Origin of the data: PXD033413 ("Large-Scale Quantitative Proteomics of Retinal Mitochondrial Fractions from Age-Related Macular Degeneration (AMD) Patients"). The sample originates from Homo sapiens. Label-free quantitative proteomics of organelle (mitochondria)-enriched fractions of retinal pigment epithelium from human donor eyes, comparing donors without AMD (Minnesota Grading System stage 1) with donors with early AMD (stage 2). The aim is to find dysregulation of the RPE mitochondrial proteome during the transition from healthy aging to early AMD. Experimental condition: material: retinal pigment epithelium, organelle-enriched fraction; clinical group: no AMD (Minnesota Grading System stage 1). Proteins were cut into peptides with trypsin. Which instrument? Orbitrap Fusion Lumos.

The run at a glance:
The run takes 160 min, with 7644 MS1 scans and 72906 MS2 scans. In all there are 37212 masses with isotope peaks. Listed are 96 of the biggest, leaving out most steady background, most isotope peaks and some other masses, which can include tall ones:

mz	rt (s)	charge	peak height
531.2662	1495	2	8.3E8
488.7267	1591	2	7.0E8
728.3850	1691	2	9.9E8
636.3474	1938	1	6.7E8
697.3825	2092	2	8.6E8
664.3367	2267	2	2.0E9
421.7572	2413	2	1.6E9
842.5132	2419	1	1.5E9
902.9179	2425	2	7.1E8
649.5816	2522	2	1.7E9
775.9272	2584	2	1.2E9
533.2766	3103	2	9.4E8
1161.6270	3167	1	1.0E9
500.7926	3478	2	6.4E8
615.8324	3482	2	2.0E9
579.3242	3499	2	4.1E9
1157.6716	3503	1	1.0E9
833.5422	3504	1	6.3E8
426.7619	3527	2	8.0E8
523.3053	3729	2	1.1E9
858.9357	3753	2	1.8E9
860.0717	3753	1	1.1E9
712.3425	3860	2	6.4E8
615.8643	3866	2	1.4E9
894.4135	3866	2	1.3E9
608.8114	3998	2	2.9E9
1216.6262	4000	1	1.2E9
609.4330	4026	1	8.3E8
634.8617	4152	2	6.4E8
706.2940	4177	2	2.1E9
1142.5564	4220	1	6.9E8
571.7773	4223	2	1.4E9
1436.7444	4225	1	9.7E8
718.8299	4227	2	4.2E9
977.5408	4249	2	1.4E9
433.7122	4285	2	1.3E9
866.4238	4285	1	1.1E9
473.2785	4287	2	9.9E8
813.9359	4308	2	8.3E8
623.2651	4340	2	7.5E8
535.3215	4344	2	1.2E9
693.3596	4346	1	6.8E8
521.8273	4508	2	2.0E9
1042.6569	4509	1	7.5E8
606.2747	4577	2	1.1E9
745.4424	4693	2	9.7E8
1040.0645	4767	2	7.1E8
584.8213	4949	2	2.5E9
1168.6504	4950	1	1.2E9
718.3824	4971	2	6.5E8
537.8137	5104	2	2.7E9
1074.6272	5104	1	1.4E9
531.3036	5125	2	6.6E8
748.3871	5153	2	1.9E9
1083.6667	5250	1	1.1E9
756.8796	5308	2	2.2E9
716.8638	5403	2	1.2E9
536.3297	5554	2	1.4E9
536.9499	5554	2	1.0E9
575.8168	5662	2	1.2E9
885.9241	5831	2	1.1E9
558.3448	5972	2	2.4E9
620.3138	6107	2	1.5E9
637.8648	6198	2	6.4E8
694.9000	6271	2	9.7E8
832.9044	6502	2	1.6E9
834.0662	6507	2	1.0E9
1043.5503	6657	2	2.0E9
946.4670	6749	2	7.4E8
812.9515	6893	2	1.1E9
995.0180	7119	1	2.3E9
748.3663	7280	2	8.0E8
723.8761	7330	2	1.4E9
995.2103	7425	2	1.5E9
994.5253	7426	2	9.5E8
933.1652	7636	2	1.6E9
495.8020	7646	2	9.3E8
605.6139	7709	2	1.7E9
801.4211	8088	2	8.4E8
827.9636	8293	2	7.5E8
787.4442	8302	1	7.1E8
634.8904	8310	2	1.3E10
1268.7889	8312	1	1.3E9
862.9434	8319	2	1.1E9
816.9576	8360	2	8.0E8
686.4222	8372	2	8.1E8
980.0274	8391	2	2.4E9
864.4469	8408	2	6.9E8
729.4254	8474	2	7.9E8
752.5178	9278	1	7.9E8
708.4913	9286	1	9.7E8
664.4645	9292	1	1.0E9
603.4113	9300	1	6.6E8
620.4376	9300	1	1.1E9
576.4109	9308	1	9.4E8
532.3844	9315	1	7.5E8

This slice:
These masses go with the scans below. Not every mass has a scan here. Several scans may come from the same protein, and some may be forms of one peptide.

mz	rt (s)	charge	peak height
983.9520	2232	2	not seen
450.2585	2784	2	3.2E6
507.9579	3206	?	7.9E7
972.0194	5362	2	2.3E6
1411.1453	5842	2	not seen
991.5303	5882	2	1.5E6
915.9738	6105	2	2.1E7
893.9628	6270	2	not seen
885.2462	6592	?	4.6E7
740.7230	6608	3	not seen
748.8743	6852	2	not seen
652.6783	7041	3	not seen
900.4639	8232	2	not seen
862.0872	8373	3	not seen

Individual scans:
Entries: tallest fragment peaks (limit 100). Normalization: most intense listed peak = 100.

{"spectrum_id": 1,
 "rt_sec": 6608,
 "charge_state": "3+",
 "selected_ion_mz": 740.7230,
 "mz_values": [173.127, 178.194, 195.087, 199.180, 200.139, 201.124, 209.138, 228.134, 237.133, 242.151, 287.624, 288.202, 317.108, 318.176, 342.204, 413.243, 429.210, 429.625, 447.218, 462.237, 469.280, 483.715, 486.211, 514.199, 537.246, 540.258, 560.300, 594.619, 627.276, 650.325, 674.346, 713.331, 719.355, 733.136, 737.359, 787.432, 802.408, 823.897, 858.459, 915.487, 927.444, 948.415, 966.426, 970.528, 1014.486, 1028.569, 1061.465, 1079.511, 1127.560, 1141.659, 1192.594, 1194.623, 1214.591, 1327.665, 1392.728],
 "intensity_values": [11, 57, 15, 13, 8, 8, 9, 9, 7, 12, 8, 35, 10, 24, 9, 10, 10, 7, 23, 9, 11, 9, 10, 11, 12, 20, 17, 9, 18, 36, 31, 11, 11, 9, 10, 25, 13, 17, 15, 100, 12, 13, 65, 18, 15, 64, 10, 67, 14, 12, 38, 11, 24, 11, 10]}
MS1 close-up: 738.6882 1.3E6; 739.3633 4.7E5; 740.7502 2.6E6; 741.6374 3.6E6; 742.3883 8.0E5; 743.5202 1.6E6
Top candidate: GHLDNISNN[Deamidated]LLIGAINIENGK [0.55]; else GHLDNISN[Deamidated]NLLIGAINIENGK [0.40]
Fragment ions (best match): 173.127 [int(IS-CO)] | 195.087 [b2+] | 200.139 [int(NI-CO)] | 201.124 [int(IS)] | 228.134 [int(NI)] | 242.151 [int(IGA)] | 317.108 [int(SNN[Deamidated])] | 318.176 [y3+] | 342.204 [int(N[Deamidated]LL)] | 429.210 [y4-H2O+] | 447.218 [y4+] | 483.715 [b9++] | 537.246 [b5+] | 540.258 [b10++] | 560.300 [y5+] | 650.325 [b6+] | 674.346 [y6+] | 737.359 [b7+] | 787.432 [y7+] | 858.459 [y8+] | 915.487 [y9+] | 948.415 [b9-H2O+] | 966.426 [b9+] | 1028.569 [y10+] | 1079.511 [b10+] | 1141.659 [y11+] | 1192.594 [b11+]

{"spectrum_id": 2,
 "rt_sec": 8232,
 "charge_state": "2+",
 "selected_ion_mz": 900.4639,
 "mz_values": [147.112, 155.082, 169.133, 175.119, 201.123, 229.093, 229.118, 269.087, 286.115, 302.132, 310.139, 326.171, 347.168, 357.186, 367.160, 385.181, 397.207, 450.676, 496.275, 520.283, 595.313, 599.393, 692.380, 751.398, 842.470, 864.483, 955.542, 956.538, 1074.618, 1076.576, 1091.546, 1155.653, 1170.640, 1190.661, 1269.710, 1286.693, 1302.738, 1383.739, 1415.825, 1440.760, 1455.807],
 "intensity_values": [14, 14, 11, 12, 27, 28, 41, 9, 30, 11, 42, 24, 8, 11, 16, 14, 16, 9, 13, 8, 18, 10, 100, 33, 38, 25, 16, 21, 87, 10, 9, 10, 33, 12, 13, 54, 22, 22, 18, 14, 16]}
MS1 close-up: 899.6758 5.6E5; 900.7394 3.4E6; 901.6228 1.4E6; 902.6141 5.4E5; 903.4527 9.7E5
Top candidate: VEMGPPDPILGVTEAFK [0.99]
Fragment ions: 147.112 [y1+] | 155.082 [int(GP)] | 201.123 [a2+] | 229.118 [b2+] | 302.132 [int(TEA)] | 310.139 [int(PPD)] | 326.171 [int(DPI)] | 367.160 [int(GPPD)] | 595.313 [y5+] | 692.380 [y13++] | 751.398 [y7+] | 864.483 [y8+] | 1074.618 [y10+] | 1286.693 [y12+] | 1383.739 [y13+] | 1440.760 [y14+]

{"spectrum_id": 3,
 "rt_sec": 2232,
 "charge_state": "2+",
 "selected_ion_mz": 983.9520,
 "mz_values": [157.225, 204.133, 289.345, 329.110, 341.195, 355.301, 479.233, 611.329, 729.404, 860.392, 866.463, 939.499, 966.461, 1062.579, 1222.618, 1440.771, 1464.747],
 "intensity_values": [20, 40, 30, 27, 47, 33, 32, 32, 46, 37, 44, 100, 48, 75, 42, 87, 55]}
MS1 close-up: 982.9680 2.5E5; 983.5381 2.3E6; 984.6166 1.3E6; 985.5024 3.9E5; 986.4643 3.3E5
Top candidate: ADNAMNQC[Carbamidomethyl]PVHFIQHGK [0.90]
Fragment ions: 204.133 [y2+] | 341.195 [y3+] | 729.404 [y6+] | 866.463 [y7+] | 1062.579 [y9+] | 1222.618 [y10+]

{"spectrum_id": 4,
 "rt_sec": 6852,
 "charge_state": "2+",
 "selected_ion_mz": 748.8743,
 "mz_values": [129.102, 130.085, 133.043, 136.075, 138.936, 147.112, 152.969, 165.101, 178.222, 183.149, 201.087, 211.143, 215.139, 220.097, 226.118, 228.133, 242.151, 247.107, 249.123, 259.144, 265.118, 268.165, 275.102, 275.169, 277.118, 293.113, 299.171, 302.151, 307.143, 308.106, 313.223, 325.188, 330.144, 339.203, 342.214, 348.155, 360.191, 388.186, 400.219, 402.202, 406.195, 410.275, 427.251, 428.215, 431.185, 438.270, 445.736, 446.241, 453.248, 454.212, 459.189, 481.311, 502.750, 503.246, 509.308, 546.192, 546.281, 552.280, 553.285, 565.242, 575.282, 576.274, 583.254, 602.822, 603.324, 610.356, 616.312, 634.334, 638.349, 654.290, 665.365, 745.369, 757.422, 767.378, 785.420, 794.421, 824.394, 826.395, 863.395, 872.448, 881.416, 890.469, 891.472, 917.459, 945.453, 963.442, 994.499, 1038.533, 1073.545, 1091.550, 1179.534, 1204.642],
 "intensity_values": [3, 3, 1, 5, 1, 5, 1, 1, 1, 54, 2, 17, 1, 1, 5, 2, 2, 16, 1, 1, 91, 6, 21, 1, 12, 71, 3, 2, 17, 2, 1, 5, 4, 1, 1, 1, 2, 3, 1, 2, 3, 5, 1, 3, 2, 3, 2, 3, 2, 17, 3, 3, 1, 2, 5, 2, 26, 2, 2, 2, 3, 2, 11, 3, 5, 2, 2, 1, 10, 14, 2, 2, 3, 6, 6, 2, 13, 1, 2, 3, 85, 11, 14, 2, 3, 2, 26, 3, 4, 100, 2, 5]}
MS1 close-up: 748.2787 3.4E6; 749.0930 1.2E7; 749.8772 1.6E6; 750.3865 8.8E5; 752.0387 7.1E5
Top candidate: EYLPIGGLAEFC[Carbamidomethyl]K [0.99]
Fragment ions: 129.102 [y1-H2O+] | 130.085 [y1-NH3+] | 133.043 [Imm-C(cam)] | 136.075 [Imm-Y] | 147.112 [y1+] | 183.149 [int(LP-CO)] | 201.087 [int(AE)] | 211.143 [int(LP)] | 228.133 [int(IGG)] | 242.151 [int(GLA)] | 249.123 [int(EF-CO)] | 265.118 [a2+] | 268.165 [int(PIG)] | 275.102 [b2-H2O+] | 277.118 [int(EF)] | 293.113 [b2+] | 299.171 [int(GGLA)] | 307.143 [y2+] | 308.106 [int(FC[Carbamidomethyl])] | 325.188 [int(PIGG)] | 330.144 [int(AEF-H2O)] | 348.155 [int(AEF)] | 388.186 [b3-H2O+] | 406.195 [b3+] | 438.270 [int(PIGGL)] | 454.212 [y3+] | 503.246 [b4+] | 509.308 [int(PIGGLA)] | 546.281 [y10++] | 565.242 [y4-H2O+] | 583.254 [y4+] | 602.822 [y11++] | 654.290 [y5+] | 767.378 [y6+] | 824.394 [y7+] | 881.416 [y8+] | 994.499 [y9+] | 1073.545 [y10-H2O+] | 1091.550 [y10+] | 1204.642 [y11+]

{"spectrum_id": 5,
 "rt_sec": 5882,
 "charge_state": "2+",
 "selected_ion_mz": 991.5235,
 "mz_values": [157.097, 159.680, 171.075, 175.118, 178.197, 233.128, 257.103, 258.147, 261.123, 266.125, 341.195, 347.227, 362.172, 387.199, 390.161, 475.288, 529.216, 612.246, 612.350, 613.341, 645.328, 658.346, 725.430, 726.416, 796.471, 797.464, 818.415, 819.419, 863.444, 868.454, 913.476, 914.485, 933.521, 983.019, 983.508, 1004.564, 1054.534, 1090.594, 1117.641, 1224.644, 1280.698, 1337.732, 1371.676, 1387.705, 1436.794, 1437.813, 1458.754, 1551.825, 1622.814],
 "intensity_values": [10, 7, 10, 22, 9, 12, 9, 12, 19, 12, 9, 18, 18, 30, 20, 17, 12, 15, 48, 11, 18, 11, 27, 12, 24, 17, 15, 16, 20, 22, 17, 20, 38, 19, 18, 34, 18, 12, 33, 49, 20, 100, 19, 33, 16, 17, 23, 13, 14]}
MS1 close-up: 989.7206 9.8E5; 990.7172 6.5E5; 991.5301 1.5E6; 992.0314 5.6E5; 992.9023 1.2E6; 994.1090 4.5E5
Top candidate: GVTSSNVGYLAHAIHQVTK [0.99]
Fragment ions: 157.097 [b2+] | 258.147 [b3+] | 266.125 [int(HQ)] | 347.227 [y3+] | 390.161 [int(TSSN)] | 475.288 [y4+] | 529.216 [b6-NH3+] | 612.350 [y5+] | 645.328 [b7+] | 725.430 [y6+] | 796.471 [y7+] | 818.415 [b16++] | 913.476 [y17++] | 933.521 [y8+] | 983.019 [p-NH3++] | 1004.564 [y9+] | 1117.641 [y10+] | 1280.698 [y11+] | 1337.732 [y12+] | 1436.794 [y13+]

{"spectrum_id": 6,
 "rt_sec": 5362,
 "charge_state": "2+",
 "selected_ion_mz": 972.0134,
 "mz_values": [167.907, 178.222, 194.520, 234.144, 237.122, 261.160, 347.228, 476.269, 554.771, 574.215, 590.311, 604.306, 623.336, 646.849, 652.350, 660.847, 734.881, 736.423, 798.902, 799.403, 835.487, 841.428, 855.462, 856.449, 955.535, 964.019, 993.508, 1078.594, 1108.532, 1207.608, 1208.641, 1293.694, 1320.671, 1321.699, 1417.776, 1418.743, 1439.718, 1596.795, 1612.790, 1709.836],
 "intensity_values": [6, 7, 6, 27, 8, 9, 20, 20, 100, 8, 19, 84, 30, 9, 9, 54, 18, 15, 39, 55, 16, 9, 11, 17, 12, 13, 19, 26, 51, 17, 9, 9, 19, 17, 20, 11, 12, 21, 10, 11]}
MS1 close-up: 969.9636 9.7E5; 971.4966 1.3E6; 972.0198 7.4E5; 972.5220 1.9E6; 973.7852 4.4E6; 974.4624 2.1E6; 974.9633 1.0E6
Top candidate: RIEEQSLHDVLFELSK [0.99]
Fragment ions: 234.144 [y2+] | 261.160 [int(LF)] | 347.228 [y3+] | 476.269 [y4+] | 554.771 [b9++] | 604.306 [b10++] | 623.336 [y5+] | 660.847 [b11++] | 736.423 [y6+] | 798.902 [b13++] | 799.403 [b13++ isotope] | 835.487 [y7+] | 856.449 [b7+] | 993.508 [b8+] | 1108.532 [b9+] | 1207.608 [b10+] | 1596.795 [b13+]

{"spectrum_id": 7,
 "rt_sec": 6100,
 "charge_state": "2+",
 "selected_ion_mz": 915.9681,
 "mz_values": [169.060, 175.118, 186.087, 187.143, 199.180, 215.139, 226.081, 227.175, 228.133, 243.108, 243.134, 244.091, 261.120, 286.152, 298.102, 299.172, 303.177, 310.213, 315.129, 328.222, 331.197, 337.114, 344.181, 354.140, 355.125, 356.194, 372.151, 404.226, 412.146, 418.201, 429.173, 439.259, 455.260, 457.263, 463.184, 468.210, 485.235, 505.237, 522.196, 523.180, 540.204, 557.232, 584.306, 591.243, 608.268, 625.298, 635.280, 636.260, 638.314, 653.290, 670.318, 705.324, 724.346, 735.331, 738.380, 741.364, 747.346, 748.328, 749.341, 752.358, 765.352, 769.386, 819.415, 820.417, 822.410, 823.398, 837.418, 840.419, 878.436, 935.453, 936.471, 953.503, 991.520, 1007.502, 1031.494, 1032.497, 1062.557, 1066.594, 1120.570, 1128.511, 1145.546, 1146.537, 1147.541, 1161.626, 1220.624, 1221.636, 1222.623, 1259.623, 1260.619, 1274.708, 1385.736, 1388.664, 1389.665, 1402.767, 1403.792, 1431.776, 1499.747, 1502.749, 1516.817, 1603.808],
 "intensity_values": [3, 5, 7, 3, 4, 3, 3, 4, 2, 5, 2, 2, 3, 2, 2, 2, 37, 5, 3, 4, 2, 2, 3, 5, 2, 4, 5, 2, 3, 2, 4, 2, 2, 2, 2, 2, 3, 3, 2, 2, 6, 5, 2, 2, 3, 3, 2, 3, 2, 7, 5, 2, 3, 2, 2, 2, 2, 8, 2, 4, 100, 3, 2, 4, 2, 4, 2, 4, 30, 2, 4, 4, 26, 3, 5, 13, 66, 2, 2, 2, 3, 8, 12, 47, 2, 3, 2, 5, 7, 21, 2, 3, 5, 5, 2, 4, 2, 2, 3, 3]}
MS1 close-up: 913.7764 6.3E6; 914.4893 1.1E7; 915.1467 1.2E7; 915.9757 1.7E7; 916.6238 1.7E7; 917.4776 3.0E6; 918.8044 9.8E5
Top candidate: GQENQLVALIPYSDQR [0.99]
Fragment ions: 169.060 [b2-NH3+] | 175.118 [y1+] | 186.087 [b2+] | 226.081 [int(EN-H2O)] | 243.108 [int(NQ)] | 244.091 [int(EN)] | 286.152 [y2-NH3+] | 298.102 [b3-NH3+] | 303.177 [y2+] | 315.129 [b3+] | 354.140 [int(QEN-H2O)] | 356.194 [int(NQL)] | 372.151 [int(QEN)] | 412.146 [b4-NH3+] | 418.201 [y3+] | 429.173 [b4+] | 455.260 [int(NQLV)] | 463.184 [int(PYSD)] | 485.235 [int(ENQL)] | 505.237 [y4+] | 540.204 [b5-NH3+] | 557.232 [b5+] | 591.243 [int(PYSDQ)] | 653.290 [b6-NH3+] | 670.318 [b6+] | 747.346 [y6-H2O+] | 748.328 [y6-NH3+] | 752.358 [b7-NH3+] | 765.352 [y6+] | 769.386 [b7+] | 822.410 [b8-H2O+] | 823.398 [b8-NH3+] | 840.419 [b8+] | 878.436 [y7+] | 936.471 [b9-NH3+] | 953.503 [b9+] | 991.520 [y8+] | 1062.557 [y9+] | 1066.594 [b10+] | 1161.626 [y10+] | 1274.708 [y11+] | 1385.736 [y12-NH3+] | 1402.767 [y12+] | 1516.817 [y13+]
Further peaks fit a co-eluting peptide: LITIEINPDC[Carbamidomethyl]AAITQR [z=2] - 227.175 [b2+] | 328.222 [b3+] | 404.226 [y3+] | 819.415 [y7+] | 1031.494 [y9+]

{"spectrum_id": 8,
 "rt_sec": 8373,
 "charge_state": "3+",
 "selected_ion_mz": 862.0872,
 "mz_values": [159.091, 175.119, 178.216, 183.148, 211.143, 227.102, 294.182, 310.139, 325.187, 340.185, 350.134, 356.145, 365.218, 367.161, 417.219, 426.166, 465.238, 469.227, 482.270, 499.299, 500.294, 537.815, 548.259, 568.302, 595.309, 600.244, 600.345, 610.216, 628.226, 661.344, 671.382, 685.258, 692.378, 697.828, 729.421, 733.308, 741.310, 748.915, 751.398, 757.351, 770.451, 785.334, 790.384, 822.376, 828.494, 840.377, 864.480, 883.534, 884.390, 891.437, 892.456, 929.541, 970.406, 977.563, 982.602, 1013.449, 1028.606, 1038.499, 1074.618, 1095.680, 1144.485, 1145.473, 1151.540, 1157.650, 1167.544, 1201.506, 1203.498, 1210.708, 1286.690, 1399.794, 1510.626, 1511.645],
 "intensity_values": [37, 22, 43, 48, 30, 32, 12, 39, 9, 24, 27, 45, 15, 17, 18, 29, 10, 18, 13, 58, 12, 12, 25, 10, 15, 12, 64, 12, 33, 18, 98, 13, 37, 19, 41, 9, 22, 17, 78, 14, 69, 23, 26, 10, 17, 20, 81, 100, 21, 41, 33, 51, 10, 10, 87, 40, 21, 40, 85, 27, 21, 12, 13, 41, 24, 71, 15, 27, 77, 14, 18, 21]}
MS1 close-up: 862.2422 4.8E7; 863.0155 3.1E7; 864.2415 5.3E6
Against scan 2, the neutral mass is about 784.33 Da heavier. Recurring here: that scan's y5+, y7+, y8+, y10+, y12+ and y13++. Shifted by that mass: scan 2's b2+ to 1013.449 (b8+ here).
Top candidate: SSWWTHVEMGPPDPILGVTEAFK [0.99]
Fragment ions: 159.091 [Imm-W] | 294.182 [y2+] | 310.139 [int(PPD)] | 365.218 [y3+] | 367.161 [int(GPPD)] | 537.815 [y10++] | 595.309 [y5+] | 692.378 [y13++] | 751.398 [y7+] | 785.334 [b6+] | 864.480 [y8+] | 977.563 [y9+] | 1013.449 [b8+] | 1074.618 [y10+] | 1144.485 [b9+] | 1201.506 [b10+] | 1286.690 [y12+] | 1510.626 [b13+]

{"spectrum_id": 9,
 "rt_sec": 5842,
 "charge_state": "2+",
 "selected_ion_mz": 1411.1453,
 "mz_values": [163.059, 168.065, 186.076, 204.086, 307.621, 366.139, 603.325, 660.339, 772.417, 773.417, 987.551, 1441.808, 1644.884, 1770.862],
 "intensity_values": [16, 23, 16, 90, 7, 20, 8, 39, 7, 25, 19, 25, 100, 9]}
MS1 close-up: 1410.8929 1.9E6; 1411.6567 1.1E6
Top candidate: LNN[Glycan:HexNAc2Hex6]ITIIGPLDMK with an M+1 precursor [0.90]
Fragment ions: 168.065 [oxonium HexNAc-2H2O] | 186.076 [oxonium HexNAc-H2O] | 204.086 [oxonium HexNAc] | 366.139 [oxonium HexHexNAc] | 603.325 [y5+] | 660.339 [y6+] | 773.417 [y7+] | 987.551 [y9+] | 1441.808 [Y0+] | 1644.884 [Y1+]

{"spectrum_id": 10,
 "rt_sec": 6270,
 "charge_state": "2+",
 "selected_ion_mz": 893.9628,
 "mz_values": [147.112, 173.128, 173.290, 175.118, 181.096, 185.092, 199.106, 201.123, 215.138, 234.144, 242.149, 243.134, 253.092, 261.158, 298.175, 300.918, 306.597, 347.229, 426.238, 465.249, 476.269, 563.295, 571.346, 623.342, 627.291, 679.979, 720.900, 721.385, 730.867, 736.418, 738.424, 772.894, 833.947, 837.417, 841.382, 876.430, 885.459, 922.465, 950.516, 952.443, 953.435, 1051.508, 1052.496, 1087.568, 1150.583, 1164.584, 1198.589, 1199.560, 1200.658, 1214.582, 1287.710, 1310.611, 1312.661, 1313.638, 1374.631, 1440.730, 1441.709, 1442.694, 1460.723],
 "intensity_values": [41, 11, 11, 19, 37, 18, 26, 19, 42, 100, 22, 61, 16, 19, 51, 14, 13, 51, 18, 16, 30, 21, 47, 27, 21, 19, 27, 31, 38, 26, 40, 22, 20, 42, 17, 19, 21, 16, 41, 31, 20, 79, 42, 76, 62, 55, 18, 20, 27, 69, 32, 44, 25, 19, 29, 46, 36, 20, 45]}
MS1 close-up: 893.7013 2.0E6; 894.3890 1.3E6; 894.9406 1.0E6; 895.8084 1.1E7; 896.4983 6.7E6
Compared with scan 6, the neutral mass is about 156.10 Da lighter. The peaks in common include that scan's y2+, y3+, y4+, y5+ and y6+. Shifted by that mass: scan 6's b8+ to 837.417 (b7+ here), b9+ to 952.443 (b8+ here), b10+ to 1051.508 (b9+ here).
Top candidate: IEEQSLHDVLFELSK [0.99]
Fragment ions: 147.112 [y1+] | 173.128 [int(SL-CO)] | 201.123 [int(SL)] | 215.138 [a2+] | 234.144 [y2+] | 243.134 [b2+] | 253.092 [int(HD)] | 261.158 [int(LF)] | 347.229 [y3+] | 476.269 [y4+] | 623.342 [y5+] | 736.418 [y6+] | 772.894 [y13++] | 837.417 [b7+] | 885.459 [p-NH3++] | 950.516 [y8+] | 952.443 [b8+] | 1051.508 [b9+] | 1087.568 [y9+] | 1164.584 [b10+] | 1200.658 [y10+] | 1287.710 [y11+]

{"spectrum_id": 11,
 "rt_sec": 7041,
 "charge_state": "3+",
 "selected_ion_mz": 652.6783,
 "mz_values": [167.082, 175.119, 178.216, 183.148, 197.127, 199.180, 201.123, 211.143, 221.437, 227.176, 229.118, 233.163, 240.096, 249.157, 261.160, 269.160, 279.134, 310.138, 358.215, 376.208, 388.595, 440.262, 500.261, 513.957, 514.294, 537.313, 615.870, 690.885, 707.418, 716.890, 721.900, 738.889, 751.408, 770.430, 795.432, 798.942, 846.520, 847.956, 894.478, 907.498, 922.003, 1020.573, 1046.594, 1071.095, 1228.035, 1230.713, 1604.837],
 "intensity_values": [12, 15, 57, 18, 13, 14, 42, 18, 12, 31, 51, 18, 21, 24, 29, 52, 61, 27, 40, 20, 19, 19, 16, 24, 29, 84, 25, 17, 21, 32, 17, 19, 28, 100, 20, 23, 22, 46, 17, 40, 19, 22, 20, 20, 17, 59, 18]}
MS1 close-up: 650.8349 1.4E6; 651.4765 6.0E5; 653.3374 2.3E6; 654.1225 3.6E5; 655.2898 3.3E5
Compared with scan 2, the neutral mass is about 156.10 Da heavier. Recurring here: scan 2's b2+. Moved by the same mass, divided by the ion's charge: that scan's y5+ to 751.408 (y6+ here), y7+ to 907.498 (y8+ here), y8+ to 1020.573 (y9+ here), y10+ to 1230.713 (y11+ here), y13++ to 770.430 (y14++ here).
Top candidate: VEMGPPDPILGVTEAFKR [0.99]
Fragment ions: 175.119 [y1+] | 201.123 [a2+] | 229.118 [b2+] | 261.160 [y4++] | 310.138 [int(PPD)] | 376.208 [y6++] | 615.870 [y11++] | 721.900 [y13++] | 751.408 [y6+] | 770.430 [y14++] | 798.942 [y15++] | 907.498 [y8+] | 1020.573 [y9+] | 1230.713 [y11+]

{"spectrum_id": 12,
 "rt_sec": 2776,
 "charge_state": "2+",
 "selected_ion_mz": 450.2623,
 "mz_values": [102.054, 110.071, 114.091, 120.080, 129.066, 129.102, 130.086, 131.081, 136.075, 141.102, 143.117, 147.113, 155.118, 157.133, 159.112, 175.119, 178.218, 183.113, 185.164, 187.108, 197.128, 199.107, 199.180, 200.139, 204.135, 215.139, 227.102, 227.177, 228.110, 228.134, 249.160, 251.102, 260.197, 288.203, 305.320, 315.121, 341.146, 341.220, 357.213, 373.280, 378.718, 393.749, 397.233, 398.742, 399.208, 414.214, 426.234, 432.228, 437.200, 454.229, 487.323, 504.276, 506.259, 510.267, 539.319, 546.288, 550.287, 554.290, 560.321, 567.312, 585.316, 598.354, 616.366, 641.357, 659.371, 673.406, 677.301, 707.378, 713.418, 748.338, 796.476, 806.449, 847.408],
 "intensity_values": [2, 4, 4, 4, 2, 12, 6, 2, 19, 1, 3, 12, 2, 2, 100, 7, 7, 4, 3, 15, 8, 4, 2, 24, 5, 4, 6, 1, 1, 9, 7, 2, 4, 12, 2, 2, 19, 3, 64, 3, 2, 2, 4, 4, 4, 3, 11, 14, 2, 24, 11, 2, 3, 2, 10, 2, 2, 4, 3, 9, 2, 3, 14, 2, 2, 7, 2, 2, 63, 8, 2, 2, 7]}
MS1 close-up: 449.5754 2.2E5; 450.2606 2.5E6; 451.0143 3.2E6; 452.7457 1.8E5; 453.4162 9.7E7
Top candidate: SVPENLLK [0.99]
Fragment ions: 102.054 [Imm-E] | 129.102 [y1-H2O+] | 130.086 [y1-NH3+] | 147.113 [y1+] | 159.112 [a2+] | 187.108 [b2+] | 197.128 [int(VP)] | 199.107 [int(PE-CO)] | 199.180 [int(LL-CO)] | 200.139 [int(NL-CO)] | 227.102 [int(PE)] | 227.177 [int(LL)] | 228.134 [int(NL)] | 260.197 [y2+] | 341.146 [int(PEN)] | 341.220 [int(NLL)] | 357.213 [y6++] | 373.280 [y3+] | 454.229 [int(PENL)] | 487.323 [y4+] | 567.312 [int(PENLL)] | 598.354 [y5-H2O+] | 616.366 [y5+] | 713.418 [y6+]

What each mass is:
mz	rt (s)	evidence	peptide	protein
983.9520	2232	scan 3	ADNAMNQC[Carbamidomethyl]PVHFIQHGK	ATP11A
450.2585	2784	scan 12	SVPENLLK	AIMP2
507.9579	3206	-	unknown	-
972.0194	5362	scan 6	RIEEQSLHDVLFELSK	ATP11A
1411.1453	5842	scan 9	LNN[Glycan:HexNAc2Hex6]ITIIGPLDMK with an M+1 precursor	TMEM106B
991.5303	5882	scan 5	GVTSSNVGYLAHAIHQVTK	GOT2
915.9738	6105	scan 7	GQENQLVALIPYSDQR	TMEM106B
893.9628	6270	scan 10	IEEQSLHDVLFELSK	ATP11A
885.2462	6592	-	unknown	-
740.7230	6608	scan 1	GHLDNISNN[Deamidated]LLIGAINIENGK (site uncertain)	ACO2
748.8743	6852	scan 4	EYLPIGGLAEFC[Carbamidomethyl]K	GOT2
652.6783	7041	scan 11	VEMGPPDPILGVTEAFKR	GOT2
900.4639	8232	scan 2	VEMGPPDPILGVTEAFK	GOT2
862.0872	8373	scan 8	SSWWTHVEMGPPDPILGVTEAFK	GOT2

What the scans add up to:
- Scans 2, 4, 5, 8 and 11: 5 peptides of Aspartate aminotransferase, mitochondrial (GOT2, P00505). These scans cover residues 30-53, 95-107 and 412-430 of its 430 residues.
- Scans 3, 6 and 10: 3 peptides of Phospholipid-transporting ATPase IH (ATP11A, P98196). These scans cover residues 121-137 and 717-732 of its 1134 residues.
- Scans 7 and 9: 2 peptides of Transmembrane protein 106B (TMEM106B, Q9NUM4). These scans cover residues 73-88 and 181-193 of its 274 residues.